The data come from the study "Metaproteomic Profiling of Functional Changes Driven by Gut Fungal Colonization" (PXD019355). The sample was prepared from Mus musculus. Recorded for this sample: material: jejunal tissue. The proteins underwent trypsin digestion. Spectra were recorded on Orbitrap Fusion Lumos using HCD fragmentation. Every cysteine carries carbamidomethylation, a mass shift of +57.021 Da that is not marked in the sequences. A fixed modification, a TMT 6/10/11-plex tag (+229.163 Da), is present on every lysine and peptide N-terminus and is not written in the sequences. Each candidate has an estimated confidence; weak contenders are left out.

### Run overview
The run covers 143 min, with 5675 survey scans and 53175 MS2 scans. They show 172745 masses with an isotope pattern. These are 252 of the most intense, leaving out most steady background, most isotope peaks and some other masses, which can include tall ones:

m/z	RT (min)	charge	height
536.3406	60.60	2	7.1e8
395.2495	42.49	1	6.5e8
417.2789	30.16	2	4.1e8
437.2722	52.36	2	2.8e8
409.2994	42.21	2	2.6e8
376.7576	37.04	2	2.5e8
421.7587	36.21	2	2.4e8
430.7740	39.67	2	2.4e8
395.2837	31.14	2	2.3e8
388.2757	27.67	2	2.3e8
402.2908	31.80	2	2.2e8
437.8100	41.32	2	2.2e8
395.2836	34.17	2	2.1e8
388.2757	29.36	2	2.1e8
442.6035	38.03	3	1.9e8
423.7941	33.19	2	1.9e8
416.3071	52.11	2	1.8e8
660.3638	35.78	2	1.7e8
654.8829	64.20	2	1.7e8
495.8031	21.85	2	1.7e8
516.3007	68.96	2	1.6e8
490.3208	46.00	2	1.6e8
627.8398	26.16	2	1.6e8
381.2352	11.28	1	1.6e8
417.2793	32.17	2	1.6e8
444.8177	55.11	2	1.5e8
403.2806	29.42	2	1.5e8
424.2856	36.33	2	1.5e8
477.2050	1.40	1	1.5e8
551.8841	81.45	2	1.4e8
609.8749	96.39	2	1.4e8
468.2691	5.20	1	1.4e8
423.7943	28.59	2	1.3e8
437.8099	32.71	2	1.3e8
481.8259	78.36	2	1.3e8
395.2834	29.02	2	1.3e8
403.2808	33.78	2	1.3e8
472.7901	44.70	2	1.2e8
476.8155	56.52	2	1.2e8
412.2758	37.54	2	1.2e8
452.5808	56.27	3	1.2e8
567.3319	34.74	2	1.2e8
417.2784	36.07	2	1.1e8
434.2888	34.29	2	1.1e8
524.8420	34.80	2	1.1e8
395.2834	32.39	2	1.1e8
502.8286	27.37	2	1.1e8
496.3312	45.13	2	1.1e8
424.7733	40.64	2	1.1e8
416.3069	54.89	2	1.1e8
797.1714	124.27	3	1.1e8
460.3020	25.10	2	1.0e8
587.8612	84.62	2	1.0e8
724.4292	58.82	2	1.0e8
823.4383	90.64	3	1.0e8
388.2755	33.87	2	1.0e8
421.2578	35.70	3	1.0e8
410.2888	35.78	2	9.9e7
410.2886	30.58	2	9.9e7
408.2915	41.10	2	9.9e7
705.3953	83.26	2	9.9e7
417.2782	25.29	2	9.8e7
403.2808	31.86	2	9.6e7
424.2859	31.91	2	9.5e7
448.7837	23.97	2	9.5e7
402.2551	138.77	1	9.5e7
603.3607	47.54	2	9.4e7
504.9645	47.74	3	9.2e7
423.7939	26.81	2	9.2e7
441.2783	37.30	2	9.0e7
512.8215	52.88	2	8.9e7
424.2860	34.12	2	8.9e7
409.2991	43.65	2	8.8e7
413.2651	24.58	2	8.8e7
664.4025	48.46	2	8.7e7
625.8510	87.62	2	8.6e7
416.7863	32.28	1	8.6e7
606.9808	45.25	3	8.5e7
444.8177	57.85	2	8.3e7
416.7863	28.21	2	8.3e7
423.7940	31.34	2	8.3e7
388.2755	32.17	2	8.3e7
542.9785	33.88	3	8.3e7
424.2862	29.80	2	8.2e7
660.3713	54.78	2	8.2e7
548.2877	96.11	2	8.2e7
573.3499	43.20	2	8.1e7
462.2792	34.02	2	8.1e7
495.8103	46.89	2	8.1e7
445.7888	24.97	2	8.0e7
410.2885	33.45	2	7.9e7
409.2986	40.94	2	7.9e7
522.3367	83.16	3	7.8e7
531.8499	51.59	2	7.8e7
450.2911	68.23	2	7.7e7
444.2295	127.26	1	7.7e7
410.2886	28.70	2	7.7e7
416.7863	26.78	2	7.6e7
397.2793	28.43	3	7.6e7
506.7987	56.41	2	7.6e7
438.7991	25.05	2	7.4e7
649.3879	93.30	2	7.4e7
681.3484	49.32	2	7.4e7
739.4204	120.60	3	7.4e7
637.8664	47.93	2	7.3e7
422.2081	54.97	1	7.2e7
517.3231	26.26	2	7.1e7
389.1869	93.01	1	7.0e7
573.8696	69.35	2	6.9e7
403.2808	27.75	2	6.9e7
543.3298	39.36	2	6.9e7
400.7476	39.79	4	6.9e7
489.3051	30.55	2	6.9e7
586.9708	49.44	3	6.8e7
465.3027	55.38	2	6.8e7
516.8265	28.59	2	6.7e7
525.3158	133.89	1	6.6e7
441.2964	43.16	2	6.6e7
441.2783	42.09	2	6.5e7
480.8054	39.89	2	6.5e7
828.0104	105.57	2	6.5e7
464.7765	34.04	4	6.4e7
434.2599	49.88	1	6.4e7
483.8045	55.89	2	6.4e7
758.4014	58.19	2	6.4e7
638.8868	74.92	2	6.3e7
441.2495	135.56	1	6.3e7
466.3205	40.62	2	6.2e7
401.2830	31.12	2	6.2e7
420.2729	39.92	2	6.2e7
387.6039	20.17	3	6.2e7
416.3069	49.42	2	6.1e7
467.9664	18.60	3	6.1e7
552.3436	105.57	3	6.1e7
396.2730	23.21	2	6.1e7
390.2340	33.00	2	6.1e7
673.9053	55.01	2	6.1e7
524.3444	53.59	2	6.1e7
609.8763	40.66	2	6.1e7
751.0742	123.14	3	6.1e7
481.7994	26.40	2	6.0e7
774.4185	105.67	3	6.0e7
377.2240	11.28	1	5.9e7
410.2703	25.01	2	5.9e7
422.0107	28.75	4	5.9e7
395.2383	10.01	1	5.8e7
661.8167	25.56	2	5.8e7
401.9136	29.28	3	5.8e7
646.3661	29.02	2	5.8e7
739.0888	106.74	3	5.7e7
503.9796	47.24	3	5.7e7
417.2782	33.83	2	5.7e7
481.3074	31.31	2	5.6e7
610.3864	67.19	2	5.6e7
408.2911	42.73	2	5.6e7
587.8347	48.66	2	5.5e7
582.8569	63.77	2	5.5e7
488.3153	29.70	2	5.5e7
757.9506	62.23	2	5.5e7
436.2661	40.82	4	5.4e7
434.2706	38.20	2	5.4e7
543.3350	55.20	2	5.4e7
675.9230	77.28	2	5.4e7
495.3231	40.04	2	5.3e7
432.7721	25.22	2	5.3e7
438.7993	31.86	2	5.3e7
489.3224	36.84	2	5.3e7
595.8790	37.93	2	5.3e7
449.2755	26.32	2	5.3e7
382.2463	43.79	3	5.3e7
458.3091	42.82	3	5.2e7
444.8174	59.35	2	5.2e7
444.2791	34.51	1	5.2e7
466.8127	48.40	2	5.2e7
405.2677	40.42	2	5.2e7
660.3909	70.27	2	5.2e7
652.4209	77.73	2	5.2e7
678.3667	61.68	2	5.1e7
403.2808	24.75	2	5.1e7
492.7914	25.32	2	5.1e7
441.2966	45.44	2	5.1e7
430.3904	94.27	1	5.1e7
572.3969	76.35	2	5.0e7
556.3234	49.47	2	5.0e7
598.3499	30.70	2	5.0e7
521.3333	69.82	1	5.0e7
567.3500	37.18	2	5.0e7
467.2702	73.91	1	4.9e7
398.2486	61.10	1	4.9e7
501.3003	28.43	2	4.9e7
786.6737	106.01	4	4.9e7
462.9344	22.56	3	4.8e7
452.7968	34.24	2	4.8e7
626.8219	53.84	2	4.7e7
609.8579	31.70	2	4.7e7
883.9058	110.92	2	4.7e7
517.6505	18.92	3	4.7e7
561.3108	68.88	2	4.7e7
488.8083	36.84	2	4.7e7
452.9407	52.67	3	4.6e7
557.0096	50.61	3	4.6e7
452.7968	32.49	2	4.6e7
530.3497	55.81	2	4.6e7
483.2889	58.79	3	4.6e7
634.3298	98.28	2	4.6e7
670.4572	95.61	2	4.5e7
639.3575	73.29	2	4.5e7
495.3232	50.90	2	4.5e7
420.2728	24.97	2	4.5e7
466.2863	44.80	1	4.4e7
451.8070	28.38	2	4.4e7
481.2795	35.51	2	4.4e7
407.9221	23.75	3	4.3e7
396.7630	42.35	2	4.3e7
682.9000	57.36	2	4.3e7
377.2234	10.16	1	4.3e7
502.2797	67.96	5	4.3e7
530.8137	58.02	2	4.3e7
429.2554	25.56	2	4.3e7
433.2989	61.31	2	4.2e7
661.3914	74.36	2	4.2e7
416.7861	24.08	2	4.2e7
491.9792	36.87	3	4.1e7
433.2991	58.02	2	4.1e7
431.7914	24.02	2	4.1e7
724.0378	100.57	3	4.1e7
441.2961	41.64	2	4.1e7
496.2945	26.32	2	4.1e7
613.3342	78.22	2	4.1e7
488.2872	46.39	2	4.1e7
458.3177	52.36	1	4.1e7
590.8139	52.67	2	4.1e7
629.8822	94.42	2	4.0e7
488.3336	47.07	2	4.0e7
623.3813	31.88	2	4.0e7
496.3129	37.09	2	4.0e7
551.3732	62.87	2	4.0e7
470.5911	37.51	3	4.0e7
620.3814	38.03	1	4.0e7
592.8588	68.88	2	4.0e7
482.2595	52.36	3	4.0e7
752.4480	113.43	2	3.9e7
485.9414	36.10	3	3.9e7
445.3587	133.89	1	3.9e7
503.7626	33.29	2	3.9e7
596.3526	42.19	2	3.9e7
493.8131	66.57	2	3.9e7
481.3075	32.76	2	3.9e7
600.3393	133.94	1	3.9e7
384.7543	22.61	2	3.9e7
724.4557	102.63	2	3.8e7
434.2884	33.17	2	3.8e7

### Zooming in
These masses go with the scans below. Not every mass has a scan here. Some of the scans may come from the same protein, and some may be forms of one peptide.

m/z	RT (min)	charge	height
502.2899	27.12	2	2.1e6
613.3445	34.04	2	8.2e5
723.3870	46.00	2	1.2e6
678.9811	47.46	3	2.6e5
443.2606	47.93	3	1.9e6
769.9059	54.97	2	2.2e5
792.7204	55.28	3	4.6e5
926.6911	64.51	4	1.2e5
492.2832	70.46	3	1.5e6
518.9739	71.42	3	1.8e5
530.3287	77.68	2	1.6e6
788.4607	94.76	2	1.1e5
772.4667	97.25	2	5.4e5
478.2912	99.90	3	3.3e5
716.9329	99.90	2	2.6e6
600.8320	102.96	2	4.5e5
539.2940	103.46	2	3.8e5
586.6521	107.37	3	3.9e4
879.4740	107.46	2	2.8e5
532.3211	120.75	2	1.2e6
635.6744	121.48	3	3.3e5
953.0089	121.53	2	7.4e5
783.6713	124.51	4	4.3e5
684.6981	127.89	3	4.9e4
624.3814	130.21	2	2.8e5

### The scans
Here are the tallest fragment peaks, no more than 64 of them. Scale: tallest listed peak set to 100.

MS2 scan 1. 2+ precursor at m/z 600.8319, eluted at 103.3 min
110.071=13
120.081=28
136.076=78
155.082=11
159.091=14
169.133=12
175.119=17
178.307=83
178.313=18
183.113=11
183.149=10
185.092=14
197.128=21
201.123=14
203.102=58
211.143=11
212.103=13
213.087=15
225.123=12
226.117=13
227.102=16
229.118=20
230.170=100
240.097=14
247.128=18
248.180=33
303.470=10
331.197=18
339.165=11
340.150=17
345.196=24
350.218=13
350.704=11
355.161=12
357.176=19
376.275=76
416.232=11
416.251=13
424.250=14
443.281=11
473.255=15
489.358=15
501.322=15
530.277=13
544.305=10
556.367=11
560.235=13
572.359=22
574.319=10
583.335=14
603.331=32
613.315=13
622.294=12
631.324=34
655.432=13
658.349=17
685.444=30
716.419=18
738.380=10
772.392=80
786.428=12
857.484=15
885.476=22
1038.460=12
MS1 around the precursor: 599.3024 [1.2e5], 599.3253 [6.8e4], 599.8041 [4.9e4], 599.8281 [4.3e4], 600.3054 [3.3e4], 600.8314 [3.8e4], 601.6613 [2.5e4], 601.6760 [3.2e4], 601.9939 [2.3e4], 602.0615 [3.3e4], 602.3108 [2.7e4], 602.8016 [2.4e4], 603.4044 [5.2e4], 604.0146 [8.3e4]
Marked peaks: 203.102: y2 +PS | 416.251: b1 +W | 544.305: b2 +Q | 658.349: b3 +N | 772.392: b4 +N | 885.476: b5 +L | 185.092: y2-H2O | 857.484: a5 | 159.091: imm. W | 230.170: tag ion
Suggested sequence: WQNNLLPS [almost certain]
From: Small ribosomal subunit protein uS8 (Rps15a, P62245)

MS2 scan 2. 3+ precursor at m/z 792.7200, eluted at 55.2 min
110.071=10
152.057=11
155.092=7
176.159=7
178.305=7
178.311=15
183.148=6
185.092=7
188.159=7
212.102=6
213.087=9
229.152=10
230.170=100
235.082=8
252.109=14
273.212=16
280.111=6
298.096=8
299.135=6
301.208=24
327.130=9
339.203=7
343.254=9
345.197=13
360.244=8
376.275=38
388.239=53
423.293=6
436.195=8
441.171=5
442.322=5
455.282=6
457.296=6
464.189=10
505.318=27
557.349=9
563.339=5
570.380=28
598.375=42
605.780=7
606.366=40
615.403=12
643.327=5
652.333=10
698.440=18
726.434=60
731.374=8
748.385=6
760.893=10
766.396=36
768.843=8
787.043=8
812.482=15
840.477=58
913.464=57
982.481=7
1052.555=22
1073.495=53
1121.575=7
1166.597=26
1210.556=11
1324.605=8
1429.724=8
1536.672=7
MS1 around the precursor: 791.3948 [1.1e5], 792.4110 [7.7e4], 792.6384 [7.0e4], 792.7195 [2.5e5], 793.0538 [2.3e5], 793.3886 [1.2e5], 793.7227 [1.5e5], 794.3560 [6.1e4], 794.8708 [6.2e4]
Marked peaks: 376.275: y1 +K | 505.318: y2 +E | 606.366: y3 +T | 766.396: y4 +C | 913.464: y5 +F | 1073.495: y6 +C | 1210.556: y7 +H | 605.780: y7^2 | 1324.605: y8 +N | 1536.672: y10 +PD | 768.843: y10^2 | 301.208: b1 +A | 388.239: b2 +S | 598.375: b4 +PL | 726.434: b5 +Q | 840.477: b6 +N | 1052.555: b8 +PD | 1166.597: b9 +N | 652.333: b10^2 +H | 748.385: y4-H2O | 643.327: b10-H2O^2 | 273.212: a1 | 360.244: a2 | 457.296: a3 | 570.380: a4 | 698.440: a5 | 812.482: a6 | 787.043: prec-NH3^3 | 185.092: internal SP | 212.102: internal NP | 213.087: internal PD | 252.109: internal NH | 298.096: internal HC | 327.130: internal NPD | 339.203: internal PLQ | 441.171: internal NPDN | 464.189: internal PDNH | 110.071: imm. H | 230.170: tag ion
Suggested sequence: ASPLQNPDNHCFCTEK [almost certain]
From: Platelet glycoprotein 4 (Cd36, Q08857)

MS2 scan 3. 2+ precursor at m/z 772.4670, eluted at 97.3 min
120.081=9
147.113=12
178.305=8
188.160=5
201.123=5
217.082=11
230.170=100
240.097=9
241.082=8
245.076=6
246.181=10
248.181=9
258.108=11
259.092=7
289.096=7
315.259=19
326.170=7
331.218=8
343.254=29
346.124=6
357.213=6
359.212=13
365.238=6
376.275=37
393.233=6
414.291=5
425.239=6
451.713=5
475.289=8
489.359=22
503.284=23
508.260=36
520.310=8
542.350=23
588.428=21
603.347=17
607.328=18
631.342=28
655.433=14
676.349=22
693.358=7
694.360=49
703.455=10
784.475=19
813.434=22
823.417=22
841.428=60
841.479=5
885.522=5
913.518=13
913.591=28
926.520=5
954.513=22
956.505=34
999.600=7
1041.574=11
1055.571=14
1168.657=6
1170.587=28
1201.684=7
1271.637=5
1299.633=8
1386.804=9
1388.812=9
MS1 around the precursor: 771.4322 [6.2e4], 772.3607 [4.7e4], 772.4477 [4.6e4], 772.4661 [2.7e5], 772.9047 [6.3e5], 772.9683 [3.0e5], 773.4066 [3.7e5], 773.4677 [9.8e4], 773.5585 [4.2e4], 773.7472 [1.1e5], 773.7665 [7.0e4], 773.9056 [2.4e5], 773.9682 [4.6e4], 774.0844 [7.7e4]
Marked peaks: 376.275: y1 +K | 489.359: y2 +L | 588.428: y3 +V | 703.455: y4 +D | 913.591: y6 +PL | 1201.684: y8 +CQ | 343.254: b1 +L | 503.284: b2 +C | 631.342: b3 +Q | 841.479: b5 +PL | 956.505: b6 +D | 1055.571: b7 +V | 1168.657: b8 +L | 315.259: a1 | 475.289: a2 | 603.347: a3 | 326.170: internal PLD | 425.239: internal PLDV | 230.170: tag ion
Suggested sequence: LCQPLDVLK [almost certain]
From: Mitochondrial dicarboxylate carrier (Slc25a10, Q9QZD8)

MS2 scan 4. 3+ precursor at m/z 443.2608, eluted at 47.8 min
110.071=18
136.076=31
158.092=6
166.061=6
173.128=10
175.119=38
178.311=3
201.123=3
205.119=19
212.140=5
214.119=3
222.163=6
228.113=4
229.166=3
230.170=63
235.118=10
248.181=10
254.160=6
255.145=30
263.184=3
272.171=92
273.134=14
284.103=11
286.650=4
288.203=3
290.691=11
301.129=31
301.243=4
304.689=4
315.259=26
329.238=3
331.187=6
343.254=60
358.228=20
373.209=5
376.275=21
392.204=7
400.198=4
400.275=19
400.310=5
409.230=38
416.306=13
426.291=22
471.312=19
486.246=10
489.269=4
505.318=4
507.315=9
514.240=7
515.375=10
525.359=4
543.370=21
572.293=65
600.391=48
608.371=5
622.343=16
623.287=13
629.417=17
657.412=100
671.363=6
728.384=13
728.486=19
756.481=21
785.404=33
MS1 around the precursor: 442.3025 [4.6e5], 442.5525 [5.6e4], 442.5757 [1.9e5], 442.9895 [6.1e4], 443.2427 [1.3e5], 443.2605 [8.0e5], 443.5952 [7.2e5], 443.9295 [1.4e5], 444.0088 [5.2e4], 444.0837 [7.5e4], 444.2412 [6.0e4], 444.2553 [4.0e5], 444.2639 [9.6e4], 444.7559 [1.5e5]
Marked peaks: 175.119: y1 +R | 272.171: y2 +P | 409.230: y3 +H | 205.119: y3^2 | 572.293: y4 +Y | 286.650: y4^2 | 671.363: y5 +V | 728.384: y6 +G | 785.404: y7 +G | 343.254: b1 +L | 543.370: b3 +TV | 600.391: b4 +G | 657.412: b5 +G | 756.481: b6 +V | 158.092: y1-NH3 | 254.160: y2-H2O | 255.145: y2-NH3 | 392.204: y3-NH3 | 426.291: b2-H2O | 525.359: b3-H2O | 315.259: a1 | 416.306: a2 | 515.375: a3 | 629.417: a5 | 728.486: a6 | 173.128: internal TV-CO | 201.123: internal TV | 214.119: internal VGG | 235.118: internal HP | 273.134: internal YH-CO | 301.129: internal YH | 400.198: internal VYH | 110.071: imm. H | 136.076: imm. Y | 230.170: tag ion
Suggested sequence: LTVGGVYHPR [almost certain]
From: Glutathione S-transferase 3, mitochondrial (Mgst3, Q9CPU4)

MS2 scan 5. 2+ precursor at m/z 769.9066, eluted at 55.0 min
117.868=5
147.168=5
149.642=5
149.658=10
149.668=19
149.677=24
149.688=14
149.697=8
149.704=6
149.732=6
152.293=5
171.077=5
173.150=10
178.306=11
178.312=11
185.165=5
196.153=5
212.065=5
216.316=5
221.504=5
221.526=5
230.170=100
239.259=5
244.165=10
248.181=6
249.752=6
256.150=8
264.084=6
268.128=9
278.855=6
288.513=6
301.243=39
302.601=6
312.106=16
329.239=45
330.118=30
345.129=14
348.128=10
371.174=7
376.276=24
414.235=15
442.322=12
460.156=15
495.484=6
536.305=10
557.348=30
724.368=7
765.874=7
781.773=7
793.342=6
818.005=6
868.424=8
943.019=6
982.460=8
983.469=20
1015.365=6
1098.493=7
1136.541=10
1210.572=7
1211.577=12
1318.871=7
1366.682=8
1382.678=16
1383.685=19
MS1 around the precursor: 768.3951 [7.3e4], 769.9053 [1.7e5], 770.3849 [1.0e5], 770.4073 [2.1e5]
Marked peaks: 376.276: y1 +K | 536.305: y2 +C | 724.368: y4 +GM | 868.424: y6 +GS | 982.460: y7 +N | 1210.572: y9 +ID | 329.239: b1 +V | 442.322: b2 +I | 557.348: b3 +D | 301.243: a1 | 230.170: tag ion
Suggested sequence: VIDNGSGMCK [almost certain]
From: Actin, cytoplasmic 2 (Actg1, P63260)

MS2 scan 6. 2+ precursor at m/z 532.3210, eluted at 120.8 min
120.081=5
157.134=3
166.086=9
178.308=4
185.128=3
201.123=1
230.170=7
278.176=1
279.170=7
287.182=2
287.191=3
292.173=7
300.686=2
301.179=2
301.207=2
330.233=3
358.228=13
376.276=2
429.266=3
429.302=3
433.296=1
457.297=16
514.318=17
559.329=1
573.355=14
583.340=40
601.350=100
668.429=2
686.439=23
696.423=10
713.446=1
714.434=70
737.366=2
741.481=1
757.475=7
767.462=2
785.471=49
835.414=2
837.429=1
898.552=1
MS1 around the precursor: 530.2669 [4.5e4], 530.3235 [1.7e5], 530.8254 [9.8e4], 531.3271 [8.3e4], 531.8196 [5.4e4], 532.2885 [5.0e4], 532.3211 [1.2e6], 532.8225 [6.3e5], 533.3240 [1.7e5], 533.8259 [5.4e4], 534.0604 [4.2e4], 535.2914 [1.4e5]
Marked peaks: 166.086: y1 +F | 279.170: y2 +L | 287.191: b1 +G | 358.228: b2 +A | 457.297: b3 +V | 514.318: b4 +G | 601.350: b5 +S | 714.434: b6 +L | 785.471: b7 +A | 898.552: b8 +L | 583.340: b5-H2O | 696.423: b6-H2O | 767.462: b7-H2O | 330.233: a2 | 429.302: a3 | 573.355: a5 | 686.439: a6 | 757.475: a7 | 157.134: internal LA-CO | 185.128: internal LA | 201.123: internal SL | 120.081: imm. F | 230.170: tag ion
Suggested sequence: GAVGSLALF [almost certain]
From: Glutathione S-transferase 3, mitochondrial (Mgst3, Q9CPU4)

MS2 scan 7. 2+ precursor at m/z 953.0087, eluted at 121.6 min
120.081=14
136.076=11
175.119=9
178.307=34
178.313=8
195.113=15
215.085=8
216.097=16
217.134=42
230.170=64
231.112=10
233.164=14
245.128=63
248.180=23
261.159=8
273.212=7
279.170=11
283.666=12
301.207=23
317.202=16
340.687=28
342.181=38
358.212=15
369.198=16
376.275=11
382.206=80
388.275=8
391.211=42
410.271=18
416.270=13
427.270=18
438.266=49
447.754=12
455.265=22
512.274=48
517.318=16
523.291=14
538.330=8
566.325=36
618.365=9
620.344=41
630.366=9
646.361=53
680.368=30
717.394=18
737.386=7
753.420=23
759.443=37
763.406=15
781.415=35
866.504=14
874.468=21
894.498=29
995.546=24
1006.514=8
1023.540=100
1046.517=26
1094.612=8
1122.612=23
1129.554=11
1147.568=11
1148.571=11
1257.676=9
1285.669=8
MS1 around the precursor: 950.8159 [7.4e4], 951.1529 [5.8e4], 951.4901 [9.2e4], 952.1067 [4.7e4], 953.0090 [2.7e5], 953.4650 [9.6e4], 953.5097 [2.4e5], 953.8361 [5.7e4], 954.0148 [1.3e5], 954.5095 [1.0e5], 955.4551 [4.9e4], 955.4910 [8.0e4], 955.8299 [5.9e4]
Marked peaks: 279.170: y2 +LF | 523.291: y4 +PF | 620.344: y5 +P | 301.207: b1 +A | 438.266: b2 +H | 566.325: b3 +Q | 680.368: b4 +N | 781.415: b5 +T | 894.498: b6 +L | 1023.540: b7 +E | 512.274: b7^2 | 1122.612: b8 +V | 1285.669: b9 +Y | 261.159: y2-H2O | 763.406: b5-H2O | 1006.514: b7-NH3 | 273.212: a1 | 410.271: a2 | 538.330: a3 | 753.420: a5 | 866.504: a6 | 995.546: a7 | 1094.612: a8 | 1257.676: a9 | 342.181: internal PPF | 358.212: internal PFL | 455.265: internal PPFL | 120.081: imm. F | 136.076: imm. Y | 230.170: tag ion
Suggested sequence: AHQNTLEVYPPFLF [almost certain]
From: Glutathione S-transferase 3, mitochondrial (Mgst3, Q9CPU4)

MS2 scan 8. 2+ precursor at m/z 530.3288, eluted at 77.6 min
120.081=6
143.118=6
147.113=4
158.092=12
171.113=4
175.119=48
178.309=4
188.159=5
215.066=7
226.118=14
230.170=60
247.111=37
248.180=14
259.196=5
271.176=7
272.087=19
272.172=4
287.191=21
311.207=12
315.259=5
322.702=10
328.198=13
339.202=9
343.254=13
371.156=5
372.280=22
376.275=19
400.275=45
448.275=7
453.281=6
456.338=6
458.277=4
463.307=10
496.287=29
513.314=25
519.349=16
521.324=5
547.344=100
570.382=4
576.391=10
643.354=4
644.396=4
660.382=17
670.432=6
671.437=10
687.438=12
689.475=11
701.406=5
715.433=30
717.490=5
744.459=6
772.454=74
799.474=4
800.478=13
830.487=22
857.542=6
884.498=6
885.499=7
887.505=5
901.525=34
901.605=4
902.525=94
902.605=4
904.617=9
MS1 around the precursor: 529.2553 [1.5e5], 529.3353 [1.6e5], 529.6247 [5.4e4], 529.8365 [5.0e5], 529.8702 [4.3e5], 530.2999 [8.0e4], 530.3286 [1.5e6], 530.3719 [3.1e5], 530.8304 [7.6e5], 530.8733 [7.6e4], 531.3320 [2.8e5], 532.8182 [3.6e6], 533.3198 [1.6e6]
Marked peaks: 175.119: y1 +R | 513.314: y5 | 660.382: y6 +F | 287.191: b1 +G | 400.275: b2 +L | 547.344: b3 +F | 644.396: b4 +P | 715.433: b5 +A | 772.454: b6 +G | 158.092: y1-NH3 | 271.176: y2-NH3 | 328.198: y3-NH3 | 496.287: y5-NH3 | 643.354: y6-NH3 | 259.196: a1 | 372.280: a2 | 519.349: a3 | 687.438: a5 | 744.459: a6 | 521.324: prec-H2O^2 | 143.118: internal GI-CO | 171.113: internal GI | 226.118: internal PAG | 339.202: internal PAGI | 120.081: imm. F | 230.170: tag ion
Suggested sequence: GLFPAGIR [almost certain]
From: Mitochondrial dicarboxylate carrier (Slc25a10, Q9QZD8)

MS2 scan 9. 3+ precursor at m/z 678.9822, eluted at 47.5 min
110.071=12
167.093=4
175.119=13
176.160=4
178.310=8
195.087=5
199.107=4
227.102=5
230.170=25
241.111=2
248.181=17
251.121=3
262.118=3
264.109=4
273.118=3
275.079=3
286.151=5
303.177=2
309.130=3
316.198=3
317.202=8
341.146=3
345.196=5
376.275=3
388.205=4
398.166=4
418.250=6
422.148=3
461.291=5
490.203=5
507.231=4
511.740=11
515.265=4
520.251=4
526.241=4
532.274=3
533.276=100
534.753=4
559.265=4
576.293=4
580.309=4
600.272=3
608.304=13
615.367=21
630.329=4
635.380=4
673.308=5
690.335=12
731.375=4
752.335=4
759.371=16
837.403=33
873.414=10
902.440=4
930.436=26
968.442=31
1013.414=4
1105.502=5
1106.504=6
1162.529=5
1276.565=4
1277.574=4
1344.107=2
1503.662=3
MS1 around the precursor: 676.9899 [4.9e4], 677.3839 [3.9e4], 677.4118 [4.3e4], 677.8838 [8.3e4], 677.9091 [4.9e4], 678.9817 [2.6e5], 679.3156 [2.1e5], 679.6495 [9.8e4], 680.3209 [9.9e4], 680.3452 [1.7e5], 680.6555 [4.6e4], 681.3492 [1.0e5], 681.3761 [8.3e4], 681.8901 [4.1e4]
Marked peaks: 175.119: y1 +R | 303.177: y2 +Q | 576.293: y4 +CI | 690.335: y5 +N | 837.403: y6 +F | 968.442: y7 +M | 1105.502: y8 +H | 1162.529: y9 +G | 1276.565: y10 +N | 317.202: b1 +S | 418.250: b2 +T | 533.276: b3 +D | 630.329: b4 +P | 759.371: b5 +E | 873.414: b6 +N | 930.436: b7 +G | 673.308: b10^2 +HMF | 286.151: y2-NH3 | 559.265: y4-NH3 | 515.265: b3-H2O | 731.375: a5 | 902.440: a7 | 167.093: internal GH-CO | 195.087: internal GH | 199.107: internal PE-CO | 227.102: internal PE | 262.118: internal FN | 275.079: internal NC | 309.130: internal NGH | 341.146: internal PEN | 398.166: internal PENG | 422.148: internal FNC | 110.071: imm. H | 230.170: tag ion | 1106.504: y8 M+1 | 1277.574: y10 M+1
Suggested sequence: STDPENGHMFNCIQR [almost certain]
From: Glutathione S-transferase 3, mitochondrial (Mgst3, Q9CPU4)

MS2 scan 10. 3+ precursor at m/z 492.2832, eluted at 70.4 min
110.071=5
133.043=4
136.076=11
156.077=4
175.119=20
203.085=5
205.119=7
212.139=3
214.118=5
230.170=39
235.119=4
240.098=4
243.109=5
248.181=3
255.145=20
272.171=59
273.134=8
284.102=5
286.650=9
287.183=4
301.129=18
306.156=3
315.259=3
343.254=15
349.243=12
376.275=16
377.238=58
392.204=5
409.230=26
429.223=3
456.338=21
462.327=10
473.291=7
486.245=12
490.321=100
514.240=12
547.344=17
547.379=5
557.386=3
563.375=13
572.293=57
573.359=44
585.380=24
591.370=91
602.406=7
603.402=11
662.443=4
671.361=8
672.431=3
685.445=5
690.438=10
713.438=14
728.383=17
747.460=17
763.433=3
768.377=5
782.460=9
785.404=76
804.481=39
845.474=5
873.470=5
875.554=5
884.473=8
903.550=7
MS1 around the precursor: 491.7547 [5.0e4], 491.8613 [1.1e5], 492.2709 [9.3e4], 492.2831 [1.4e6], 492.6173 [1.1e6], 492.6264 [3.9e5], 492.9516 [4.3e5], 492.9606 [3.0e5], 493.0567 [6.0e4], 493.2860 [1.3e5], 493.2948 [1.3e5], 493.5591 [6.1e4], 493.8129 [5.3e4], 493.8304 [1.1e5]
Against scan 4, this peptide measures about 147.07 Da heavier. The peaks in common include that scan's y2, y3, y3^2, y4, y4^2, y5, y6 and y7. Shifted by that mass: scan 4's b1 to 490.321 (b2 here), b3 to 690.438 (b4 here), b4 to 747.460 (b5 here), b5 to 804.481 (b6 here), b6 to 903.550 (b7 here).
Marked peaks: 175.119: y1 +R | 272.171: y2 +P | 409.230: y3 +H | 205.119: y3^2 | 572.293: y4 +Y | 286.650: y4^2 | 671.361: y5 +V | 728.383: y6 +G | 785.404: y7 +G | 884.473: y8 +V | 377.238: b1 +F | 490.321: b2 +L | 591.370: b3 +T | 690.438: b4 +V | 747.460: b5 +G | 804.481: b6 +G | 903.550: b7 +V | 255.145: y2-NH3 | 392.204: y3-NH3 | 768.377: y7-NH3 | 573.359: b3-H2O | 672.431: b4-H2O | 349.243: a1 | 462.327: a2 | 563.375: a3 | 662.443: a4 | 875.554: a7 | 214.118: internal VGG | 235.119: internal HP | 273.134: internal YH-CO | 301.129: internal YH | 110.071: imm. H | 136.076: imm. Y | 230.170: tag ion
Suggested sequence: FLTVGGVYHPR [almost certain]
From: Glutathione S-transferase 3, mitochondrial (Mgst3, Q9CPU4)

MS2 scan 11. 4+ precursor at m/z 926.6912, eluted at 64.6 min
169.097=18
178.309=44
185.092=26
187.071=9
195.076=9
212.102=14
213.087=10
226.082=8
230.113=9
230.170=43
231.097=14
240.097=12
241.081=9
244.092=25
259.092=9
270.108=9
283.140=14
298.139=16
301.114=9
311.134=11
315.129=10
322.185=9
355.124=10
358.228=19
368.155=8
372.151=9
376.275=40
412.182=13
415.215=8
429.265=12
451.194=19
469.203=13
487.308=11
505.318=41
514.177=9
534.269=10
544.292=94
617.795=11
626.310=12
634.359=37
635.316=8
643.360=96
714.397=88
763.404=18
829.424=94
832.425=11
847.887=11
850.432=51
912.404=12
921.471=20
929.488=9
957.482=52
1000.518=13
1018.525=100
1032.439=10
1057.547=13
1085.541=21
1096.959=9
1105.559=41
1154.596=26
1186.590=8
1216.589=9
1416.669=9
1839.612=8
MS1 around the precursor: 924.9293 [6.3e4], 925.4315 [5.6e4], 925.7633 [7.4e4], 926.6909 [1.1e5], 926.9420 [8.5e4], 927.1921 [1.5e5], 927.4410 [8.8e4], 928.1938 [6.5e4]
Marked peaks: 376.275: y1 +K | 505.318: y2 +E | 634.359: y3 +E | 763.404: y4 +E | 850.432: y5 +S | 921.471: y6 +A | 1018.525: y7 +P | 1105.559: y8 +S | 358.228: b1 +Q | 429.265: b2 +A | 544.292: b3 +D | 643.360: b4 +V | 714.397: b5 +A | 829.424: b6 +D | 957.482: b7 +Q | 1085.541: b8 +Q | 1186.590: b9 +T | 1416.669: b11 +TE | 487.308: y2-H2O | 832.425: y5-H2O | 1000.518: y7-H2O | 1216.589: y9-NH3 | 929.488: a7 | 1057.547: a8 | 169.097: internal PA | 185.092: internal SP | 187.071: internal AD | 212.102: internal QT-H2O | 213.087: internal TE-H2O | 230.113: internal QT | 231.097: internal TE | 241.081: internal EE-H2O | 244.092: internal DQ | 259.092: internal EE | 298.139: internal PAE | 301.114: internal ENG | 315.129: internal ADQ | 372.151: internal DQQ | 412.182: internal PAEN | 469.203: internal PAENG | 230.170: tag ion
Suggested sequence: QADVADQQTTELPAENGETENQSPASEEEK [almost certain]
From: Non-histone chromosomal protein HMG-14 (Hmgn1, P18608)

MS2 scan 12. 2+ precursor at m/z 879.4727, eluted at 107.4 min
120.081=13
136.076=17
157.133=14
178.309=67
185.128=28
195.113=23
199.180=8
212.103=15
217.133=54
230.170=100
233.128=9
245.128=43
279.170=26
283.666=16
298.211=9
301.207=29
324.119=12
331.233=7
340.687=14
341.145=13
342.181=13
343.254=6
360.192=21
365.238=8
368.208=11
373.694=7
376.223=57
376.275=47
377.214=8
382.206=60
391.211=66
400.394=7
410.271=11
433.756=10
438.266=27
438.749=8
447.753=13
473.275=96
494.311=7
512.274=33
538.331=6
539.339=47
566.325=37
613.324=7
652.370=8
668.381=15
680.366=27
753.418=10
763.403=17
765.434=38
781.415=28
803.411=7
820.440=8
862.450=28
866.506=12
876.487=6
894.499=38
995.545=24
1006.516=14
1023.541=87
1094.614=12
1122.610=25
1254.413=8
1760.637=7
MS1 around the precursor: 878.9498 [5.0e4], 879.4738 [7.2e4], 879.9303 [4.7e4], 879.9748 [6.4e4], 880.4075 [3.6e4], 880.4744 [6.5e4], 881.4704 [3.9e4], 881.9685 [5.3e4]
Relative to scan 7, the neutral mass is about 147.07 Da lighter. Recurring here: that scan's b2, b3, b4, b5, b6, b7, b7^2 and b8. Moved by the same mass: that scan's y4 to 376.223 (y3 here), y5 to 473.275 (y4 here).
Marked peaks: 279.170: y2 +FL | 376.223: y3 +P | 473.275: y4 +P | 301.207: b1 +A | 438.266: b2 +H | 566.325: b3 +Q | 680.366: b4 +N | 781.415: b5 +T | 894.499: b6 +L | 447.753: b6^2 | 1023.541: b7 +E | 512.274: b7^2 | 1122.610: b8 +V | 763.403: b5-H2O | 876.487: b6-H2O | 438.749: b6-H2O^2 | 1006.516: b7-NH3 | 410.271: a2 | 538.331: a3 | 652.370: a4 | 753.418: a5 | 866.506: a6 | 995.545: a7 | 1094.614: a8 | 342.181: internal PPF | 360.192: internal VYP | 120.081: imm. F | 136.076: imm. Y | 230.170: tag ion
Suggested sequence: AHQNTLEVYPPFL [almost certain]
From: Glutathione S-transferase 3, mitochondrial (Mgst3, Q9CPU4)

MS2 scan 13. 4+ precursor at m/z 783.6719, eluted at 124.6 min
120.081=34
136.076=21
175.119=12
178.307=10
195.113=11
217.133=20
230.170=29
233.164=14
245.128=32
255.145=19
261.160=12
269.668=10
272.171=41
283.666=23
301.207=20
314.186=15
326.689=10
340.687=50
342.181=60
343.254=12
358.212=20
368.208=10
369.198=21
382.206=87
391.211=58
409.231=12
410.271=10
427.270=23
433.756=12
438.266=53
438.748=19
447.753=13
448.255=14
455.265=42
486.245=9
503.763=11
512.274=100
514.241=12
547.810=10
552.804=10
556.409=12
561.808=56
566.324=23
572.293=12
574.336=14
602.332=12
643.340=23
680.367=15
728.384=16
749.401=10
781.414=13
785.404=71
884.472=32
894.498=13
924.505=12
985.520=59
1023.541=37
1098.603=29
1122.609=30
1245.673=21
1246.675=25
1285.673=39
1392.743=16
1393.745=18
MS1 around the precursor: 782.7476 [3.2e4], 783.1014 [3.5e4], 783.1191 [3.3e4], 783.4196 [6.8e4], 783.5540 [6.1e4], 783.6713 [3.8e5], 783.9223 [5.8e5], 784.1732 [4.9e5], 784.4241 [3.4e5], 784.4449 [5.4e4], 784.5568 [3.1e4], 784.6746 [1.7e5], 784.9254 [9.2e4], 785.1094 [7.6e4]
Against scan 7, the neutral mass is about 1226.66 Da heavier. Shared peaks include scan 7's b3, b4, b5, b6, b7, b7^2, b8 and b9.
Marked peaks: 175.119: y1 +R | 272.171: y2 +P | 409.231: y3 +H | 572.293: y4 +Y | 728.384: y6 +GV | 785.404: y7 +G | 884.472: y8 +V | 985.520: y9 +T | 1098.603: y10 +L | 1245.673: y11 +F | 1392.743: y12 +F | 301.207: b1 +A | 438.266: b2 +H | 566.324: b3 +Q | 283.666: b3^2 | 680.367: b4 +N | 340.687: b4^2 | 781.414: b5 +T | 391.211: b5^2 | 894.498: b6 +L | 447.753: b6^2 | 1023.541: b7 +E | 512.274: b7^2 | 1122.609: b8 +V | 561.808: b8^2 | 1285.673: b9 +Y | 643.340: b9^2 | 255.145: y2-NH3 | 382.206: b5-H2O^2 | 438.748: b6-H2O^2 | 503.763: b7-NH3^2 | 552.804: b8-H2O^2 | 410.271: a2 | 195.113: internal PP | 217.133: internal PF-CO | 233.164: internal FL-CO | 245.128: internal PF | 261.160: internal FL | 342.181: internal PPF | 358.212: internal PFL | 455.265: internal PPFL | 602.332: internal PPFLF | 749.401: internal PPFLFF | 120.081: imm. F | 136.076: imm. Y | 230.170: tag ion | 448.255: b6^2 M+1 | 1246.675: y11 M+1 | 1393.745: y12 M+1
Suggested sequence: AHQNTLEVYPPFLFFLTVGGVYHPR [almost certain]
From: Glutathione S-transferase 3, mitochondrial (Mgst3, Q9CPU4)

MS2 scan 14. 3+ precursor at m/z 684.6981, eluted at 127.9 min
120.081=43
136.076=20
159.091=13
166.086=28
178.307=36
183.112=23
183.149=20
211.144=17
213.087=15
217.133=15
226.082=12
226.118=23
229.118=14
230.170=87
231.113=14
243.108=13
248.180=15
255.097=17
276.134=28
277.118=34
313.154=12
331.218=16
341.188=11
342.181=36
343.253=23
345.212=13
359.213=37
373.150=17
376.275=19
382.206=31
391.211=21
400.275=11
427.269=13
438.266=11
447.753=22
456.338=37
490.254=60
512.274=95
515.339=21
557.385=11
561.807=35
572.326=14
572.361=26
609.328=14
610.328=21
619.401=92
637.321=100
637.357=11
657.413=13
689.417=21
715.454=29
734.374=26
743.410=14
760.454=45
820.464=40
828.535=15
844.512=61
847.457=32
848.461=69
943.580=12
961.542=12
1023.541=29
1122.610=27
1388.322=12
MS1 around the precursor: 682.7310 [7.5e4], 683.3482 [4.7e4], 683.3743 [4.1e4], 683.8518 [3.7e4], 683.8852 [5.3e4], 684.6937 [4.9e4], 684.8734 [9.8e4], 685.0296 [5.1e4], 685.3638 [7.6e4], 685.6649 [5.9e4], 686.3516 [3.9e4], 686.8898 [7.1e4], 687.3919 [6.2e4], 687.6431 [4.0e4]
Against scan 7, the neutral mass is about 147.07 Da heavier. Recurring here: scan 7's b2, b7, b7^2 and b8.
Marked peaks: 166.086: y1 +F | 313.154: y2 +F | 438.266: b2 +AH | 391.211: b5^2 +QNT | 447.753: b6^2 +L | 1023.541: b7 +E | 512.274: b7^2 | 1122.610: b8 +V | 561.807: b8^2 | 382.206: b5-H2O^2 | 342.181: internal PPF | 120.081: imm. F | 136.076: imm. Y | 230.170: tag ion
Suggested sequence: AHQNTLEVYPPFLFF [almost certain]
From: Glutathione S-transferase 3, mitochondrial (Mgst3, Q9CPU4)

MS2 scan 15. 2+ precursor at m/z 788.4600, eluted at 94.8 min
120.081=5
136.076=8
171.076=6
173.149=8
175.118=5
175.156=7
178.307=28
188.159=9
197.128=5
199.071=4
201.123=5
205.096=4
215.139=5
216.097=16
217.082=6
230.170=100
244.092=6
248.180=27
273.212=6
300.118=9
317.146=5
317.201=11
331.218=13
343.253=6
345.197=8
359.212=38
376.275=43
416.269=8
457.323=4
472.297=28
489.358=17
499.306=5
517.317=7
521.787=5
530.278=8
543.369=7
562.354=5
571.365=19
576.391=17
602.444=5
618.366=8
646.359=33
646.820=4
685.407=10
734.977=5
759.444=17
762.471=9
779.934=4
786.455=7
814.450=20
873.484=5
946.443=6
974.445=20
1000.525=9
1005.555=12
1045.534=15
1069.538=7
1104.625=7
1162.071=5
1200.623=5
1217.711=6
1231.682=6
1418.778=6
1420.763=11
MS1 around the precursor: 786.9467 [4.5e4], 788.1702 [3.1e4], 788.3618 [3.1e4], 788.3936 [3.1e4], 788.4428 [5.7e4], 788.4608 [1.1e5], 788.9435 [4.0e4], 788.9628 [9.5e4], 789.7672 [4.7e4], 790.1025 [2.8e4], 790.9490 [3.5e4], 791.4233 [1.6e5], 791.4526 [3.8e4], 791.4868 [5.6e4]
Marked peaks: 376.275: y1 +K | 489.358: y2 +L | 576.391: y3 +S | 762.471: y4 +W | 1005.555: y6 +NE | 1104.625: y7 +V | 1217.711: y8 +L | 359.212: b1 +E | 472.297: b2 +L | 571.365: b3 +V | 685.407: b4 +N | 814.450: b5 +E | 1000.525: b6 +W | 331.218: a1 | 543.369: a3 | 786.455: a5 | 230.170: tag ion
Suggested sequence: ELVNEWSLK [almost certain]
From: Charged multivesicular body protein 3 (Chmp3, Q9CQ10)

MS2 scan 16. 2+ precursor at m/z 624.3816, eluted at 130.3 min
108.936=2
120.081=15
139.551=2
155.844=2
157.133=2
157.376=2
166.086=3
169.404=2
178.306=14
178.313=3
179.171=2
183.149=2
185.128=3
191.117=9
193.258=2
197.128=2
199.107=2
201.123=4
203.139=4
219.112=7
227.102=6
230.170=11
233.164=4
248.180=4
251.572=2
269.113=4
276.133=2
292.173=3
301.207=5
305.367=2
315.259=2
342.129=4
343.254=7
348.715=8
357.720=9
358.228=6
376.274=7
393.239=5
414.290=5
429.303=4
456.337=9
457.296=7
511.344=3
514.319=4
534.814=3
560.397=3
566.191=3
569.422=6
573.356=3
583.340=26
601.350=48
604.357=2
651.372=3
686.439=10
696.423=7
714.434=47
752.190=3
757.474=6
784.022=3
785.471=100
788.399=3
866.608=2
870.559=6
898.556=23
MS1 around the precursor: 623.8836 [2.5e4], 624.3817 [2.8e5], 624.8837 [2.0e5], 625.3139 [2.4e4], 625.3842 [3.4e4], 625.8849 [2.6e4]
Against scan 6, the neutral mass is about 184.12 Da heavier. Shared peaks include scan 6's b2, b3, b4, b5, b6, b7 and b8.
Marked peaks: 203.139: y2 +AL | 358.228: b2 +GA | 457.296: b3 +V | 514.319: b4 +G | 601.350: b5 +S | 714.434: b6 +L | 785.471: b7 +A | 898.556: b8 +L | 185.128: y2-H2O | 583.340: b5-H2O | 696.423: b6-H2O | 429.303: a3 | 573.356: a5 | 686.439: a6 | 757.474: a7 | 870.559: a8 | 191.117: internal FA-CO | 201.123: internal SL | 219.112: internal FA | 120.081: imm. F | 230.170: tag ion
Suggested sequence: GAVGSLALFAL [almost certain]
From: Glutathione S-transferase 3, mitochondrial (Mgst3, Q9CPU4)

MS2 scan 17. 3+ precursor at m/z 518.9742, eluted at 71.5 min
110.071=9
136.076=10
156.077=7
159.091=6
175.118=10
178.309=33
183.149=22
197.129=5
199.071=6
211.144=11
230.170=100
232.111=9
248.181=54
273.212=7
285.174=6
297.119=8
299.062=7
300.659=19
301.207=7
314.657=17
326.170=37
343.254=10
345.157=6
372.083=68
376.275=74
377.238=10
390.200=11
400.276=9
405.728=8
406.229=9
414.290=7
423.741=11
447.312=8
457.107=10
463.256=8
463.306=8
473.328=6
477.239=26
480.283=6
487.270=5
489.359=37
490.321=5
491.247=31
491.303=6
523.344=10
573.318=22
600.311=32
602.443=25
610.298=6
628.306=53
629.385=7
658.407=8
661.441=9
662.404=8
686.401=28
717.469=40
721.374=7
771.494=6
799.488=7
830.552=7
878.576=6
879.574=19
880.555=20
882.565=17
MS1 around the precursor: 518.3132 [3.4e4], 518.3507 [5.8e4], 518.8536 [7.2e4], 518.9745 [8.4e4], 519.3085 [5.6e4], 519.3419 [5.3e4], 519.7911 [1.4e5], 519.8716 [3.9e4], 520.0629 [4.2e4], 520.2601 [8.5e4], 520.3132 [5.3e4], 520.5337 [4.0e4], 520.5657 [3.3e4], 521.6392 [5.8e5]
Marked peaks: 376.275: y1 +K | 489.359: y2 +L | 602.443: y3 +L | 717.469: y4 +D | 830.552: y5 +L | 390.200: b1 +C | 491.247: b2 +T | 628.306: b3 +H | 314.657: b3^2 | 477.239: b6^2 +PLD | 610.298: b3-H2O | 463.256: a2 | 600.311: a3 | 326.170: internal PLD | 110.071: imm. H | 230.170: tag ion
Suggested sequence: CTHPLDLLK [almost certain]
From: Mitochondrial dicarboxylate carrier (Slc25a10, Q9QZD8)

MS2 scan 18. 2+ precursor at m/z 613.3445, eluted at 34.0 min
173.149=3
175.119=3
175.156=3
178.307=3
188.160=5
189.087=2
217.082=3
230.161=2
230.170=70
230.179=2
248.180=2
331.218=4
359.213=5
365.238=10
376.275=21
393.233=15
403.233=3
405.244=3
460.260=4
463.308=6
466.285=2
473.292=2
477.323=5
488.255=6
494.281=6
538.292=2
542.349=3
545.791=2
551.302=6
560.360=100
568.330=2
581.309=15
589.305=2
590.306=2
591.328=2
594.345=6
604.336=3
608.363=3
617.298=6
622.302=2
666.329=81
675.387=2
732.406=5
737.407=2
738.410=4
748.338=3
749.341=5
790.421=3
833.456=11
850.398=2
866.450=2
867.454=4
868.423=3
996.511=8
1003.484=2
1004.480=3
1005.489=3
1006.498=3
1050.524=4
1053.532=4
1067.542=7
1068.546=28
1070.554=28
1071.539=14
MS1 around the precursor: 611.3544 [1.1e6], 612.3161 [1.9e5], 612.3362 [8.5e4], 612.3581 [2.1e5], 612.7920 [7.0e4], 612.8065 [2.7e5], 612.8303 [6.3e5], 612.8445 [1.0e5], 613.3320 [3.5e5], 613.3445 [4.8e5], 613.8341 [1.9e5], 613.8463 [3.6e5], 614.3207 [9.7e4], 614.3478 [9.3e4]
Marked peaks: 376.275: y1 +K | 463.308: y2 +S | 560.360: y3 +P | 675.387: y4 +D | 732.406: y5 +G | 833.456: y6 +T | 393.233: b1 +Y | 494.281: b2 +T | 551.302: b3 +G | 666.329: b4 +D | 542.349: y3-H2O | 365.238: a1 | 466.285: a2 | 604.336: prec-H2O^2 | 230.170: tag ion
Suggested sequence: YTGDPSK [almost certain]
From: Glutathione S-transferase 3, mitochondrial (Mgst3, Q9CPU4)

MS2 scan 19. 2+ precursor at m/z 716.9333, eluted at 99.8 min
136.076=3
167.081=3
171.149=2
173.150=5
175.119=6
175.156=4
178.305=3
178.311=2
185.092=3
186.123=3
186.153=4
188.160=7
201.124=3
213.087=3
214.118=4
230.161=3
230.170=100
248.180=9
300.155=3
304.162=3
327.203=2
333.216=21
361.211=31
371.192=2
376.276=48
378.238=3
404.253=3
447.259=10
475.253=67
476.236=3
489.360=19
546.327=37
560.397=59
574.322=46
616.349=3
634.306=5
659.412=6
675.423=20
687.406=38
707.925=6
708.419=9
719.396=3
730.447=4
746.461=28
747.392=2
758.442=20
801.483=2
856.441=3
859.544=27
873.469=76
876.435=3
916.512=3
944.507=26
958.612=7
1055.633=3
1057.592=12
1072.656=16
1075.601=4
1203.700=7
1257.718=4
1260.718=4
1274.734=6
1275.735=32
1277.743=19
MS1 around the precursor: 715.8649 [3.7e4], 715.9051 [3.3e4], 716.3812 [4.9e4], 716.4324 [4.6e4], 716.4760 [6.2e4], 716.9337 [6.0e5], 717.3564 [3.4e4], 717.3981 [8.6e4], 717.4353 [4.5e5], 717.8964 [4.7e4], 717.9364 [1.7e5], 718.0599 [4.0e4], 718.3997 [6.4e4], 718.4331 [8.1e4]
Marked peaks: 376.276: y1 +K | 489.360: y2 +L | 560.397: y3 +A | 675.423: y4 +D | 746.461: y5 +A | 859.544: y6 +L | 958.612: y7 +V | 1072.656: y8 +N | 361.211: b1 +M | 475.253: b2 +N | 574.322: b3 +V | 687.406: b4 +L | 758.442: b5 +A | 873.469: b6 +D | 944.507: b7 +A | 1057.592: b8 +L | 1055.633: y8-NH3 | 856.441: b6-NH3 | 333.216: a1 | 447.259: a2 | 546.327: a3 | 659.412: a4 | 730.447: a5 | 916.512: a7 | 707.925: prec-H2O^2 | 708.419: prec-NH3^2 | 186.123: internal NV-CO | 214.118: internal NV | 300.155: internal LAD | 327.203: internal NVL | 371.192: internal LADA | 230.170: tag ion
Suggested sequence: MNVLADALK [almost certain]
From: Small ribosomal subunit protein uS8 (Rps15a, P62245)

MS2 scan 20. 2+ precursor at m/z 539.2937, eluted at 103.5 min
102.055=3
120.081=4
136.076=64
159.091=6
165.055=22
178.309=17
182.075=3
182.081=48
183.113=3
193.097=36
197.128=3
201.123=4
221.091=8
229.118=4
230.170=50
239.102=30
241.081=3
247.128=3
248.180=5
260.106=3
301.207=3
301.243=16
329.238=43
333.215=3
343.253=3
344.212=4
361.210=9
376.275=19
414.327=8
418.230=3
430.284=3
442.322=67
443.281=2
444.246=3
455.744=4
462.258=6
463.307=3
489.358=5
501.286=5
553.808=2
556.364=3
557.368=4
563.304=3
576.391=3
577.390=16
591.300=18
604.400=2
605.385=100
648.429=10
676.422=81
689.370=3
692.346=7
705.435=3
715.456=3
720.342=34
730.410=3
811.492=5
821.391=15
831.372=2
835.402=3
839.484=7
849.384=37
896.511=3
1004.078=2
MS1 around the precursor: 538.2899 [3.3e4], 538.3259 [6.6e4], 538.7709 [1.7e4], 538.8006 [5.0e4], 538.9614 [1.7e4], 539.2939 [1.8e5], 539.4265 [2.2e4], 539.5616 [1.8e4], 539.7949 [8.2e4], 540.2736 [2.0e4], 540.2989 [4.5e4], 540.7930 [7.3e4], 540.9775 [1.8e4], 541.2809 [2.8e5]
Marked peaks: 182.081: y1 +Y | 239.102: y2 +G | 329.238: b1 +V | 442.322: b2 +L | 605.385: b3 +Y | 676.422: b4 +A | 839.484: b5 +Y | 896.511: b6 +G | 221.091: y2-H2O | 301.243: a1 | 414.327: a2 | 577.390: a3 | 648.429: a4 | 811.492: a5 | 136.076: imm. Y | 230.170: tag ion
Suggested sequence: VLYAYGY [almost certain]
From: Glutathione S-transferase 3, mitochondrial (Mgst3, Q9CPU4)

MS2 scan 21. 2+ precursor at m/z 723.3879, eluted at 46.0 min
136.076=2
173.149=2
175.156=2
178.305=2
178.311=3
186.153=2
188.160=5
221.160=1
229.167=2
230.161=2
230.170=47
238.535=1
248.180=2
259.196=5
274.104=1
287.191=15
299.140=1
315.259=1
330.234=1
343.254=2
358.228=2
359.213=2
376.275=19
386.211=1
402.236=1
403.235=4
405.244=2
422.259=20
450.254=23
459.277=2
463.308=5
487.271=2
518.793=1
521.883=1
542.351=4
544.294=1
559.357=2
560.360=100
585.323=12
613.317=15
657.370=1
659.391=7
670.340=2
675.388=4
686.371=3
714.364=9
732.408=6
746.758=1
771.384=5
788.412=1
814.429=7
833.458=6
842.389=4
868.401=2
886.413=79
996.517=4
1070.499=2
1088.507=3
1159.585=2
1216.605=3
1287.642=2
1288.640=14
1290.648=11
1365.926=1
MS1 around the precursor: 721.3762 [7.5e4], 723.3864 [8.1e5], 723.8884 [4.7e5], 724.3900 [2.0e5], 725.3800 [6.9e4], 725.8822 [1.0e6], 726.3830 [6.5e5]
Relative to scan 18, the neutral mass is about 220.09 Da heavier. The peaks in common include scan 18's y1, y2, y3, y4, y5 and y6. Shifted by that mass: that scan's b1 to 613.317 (b3 here), b2 to 714.364 (b4 here), b3 to 771.384 (b5 here), b4 to 886.413 (b6 here).
Marked peaks: 376.275: y1 +K | 463.308: y2 +S | 560.360: y3 +P | 675.388: y4 +D | 732.408: y5 +G | 833.458: y6 +T | 996.517: y7 +Y | 1159.585: y8 +Y | 287.191: b1 +G | 450.254: b2 +Y | 613.317: b3 +Y | 714.364: b4 +T | 771.384: b5 +G | 886.413: b6 +D | 1070.499: b8 +PS | 542.351: y3-H2O | 657.370: y4-H2O | 868.401: b6-H2O | 259.196: a1 | 422.259: a2 | 585.323: a3 | 686.371: a4 | 274.104: internal TGD | 136.076: imm. Y | 230.170: tag ion
Suggested sequence: GYYTGDPSK [almost certain]
From: Glutathione S-transferase 3, mitochondrial (Mgst3, Q9CPU4)

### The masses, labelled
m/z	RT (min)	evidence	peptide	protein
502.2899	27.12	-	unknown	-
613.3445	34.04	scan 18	YTGDPSK	Mgst3
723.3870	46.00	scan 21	GYYTGDPSK	Mgst3
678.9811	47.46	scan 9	STDPENGHMFNCIQR	Mgst3
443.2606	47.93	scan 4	LTVGGVYHPR	Mgst3
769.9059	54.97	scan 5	VIDNGSGMCK	Actg1
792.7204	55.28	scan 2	ASPLQNPDNHCFCTEK	Cd36
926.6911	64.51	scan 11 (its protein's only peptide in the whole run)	QADVADQQTTELPAENGETENQSPASEEEK	Hmgn1 (rests on one peptide)
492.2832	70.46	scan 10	FLTVGGVYHPR	Mgst3
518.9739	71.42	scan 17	CTHPLDLLK	Slc25a10
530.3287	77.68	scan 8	GLFPAGIR	Slc25a10
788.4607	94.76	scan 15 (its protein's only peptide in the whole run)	ELVNEWSLK	Chmp3 (rests on one peptide)
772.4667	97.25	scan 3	LCQPLDVLK	Slc25a10
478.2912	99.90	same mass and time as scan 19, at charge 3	MNVLADALK	Rps15a
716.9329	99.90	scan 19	MNVLADALK	Rps15a
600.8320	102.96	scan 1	WQNNLLPS	Rps15a
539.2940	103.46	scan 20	VLYAYGY	Mgst3
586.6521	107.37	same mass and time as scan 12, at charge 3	AHQNTLEVYPPFL	Mgst3
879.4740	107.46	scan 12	AHQNTLEVYPPFL	Mgst3
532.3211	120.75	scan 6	GAVGSLALF	Mgst3
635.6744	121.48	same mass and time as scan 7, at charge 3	AHQNTLEVYPPFLF	Mgst3
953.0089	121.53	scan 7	AHQNTLEVYPPFLF	Mgst3
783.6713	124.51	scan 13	AHQNTLEVYPPFLFFLTVGGVYHPR	Mgst3
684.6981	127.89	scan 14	AHQNTLEVYPPFLFF	Mgst3
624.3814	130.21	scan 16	GAVGSLALFAL	Mgst3

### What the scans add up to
- Scans 1 and 19: 2 peptides of Small ribosomal subunit protein uS8 (Rps15a, P62245). These scans cover residues 4-12 and 89-96 of its 130 residues.
- Scans 3, 8 and 17: 3 peptides of Mitochondrial dicarboxylate carrier (Slc25a10, Q9QZD8). These scans cover residues 22-30, 215-223 and 254-261 of its 287 residues.
- Scans 4, 6, 7, 9, 10, 12, 13, 14, 16, 18, 20 and 21: 12 peptides of Glutathione S-transferase 3, mitochondrial (Mgst3, Q9CPU4). These scans cover residues 45-84, 98-111 and 115-125 of its 153 residues.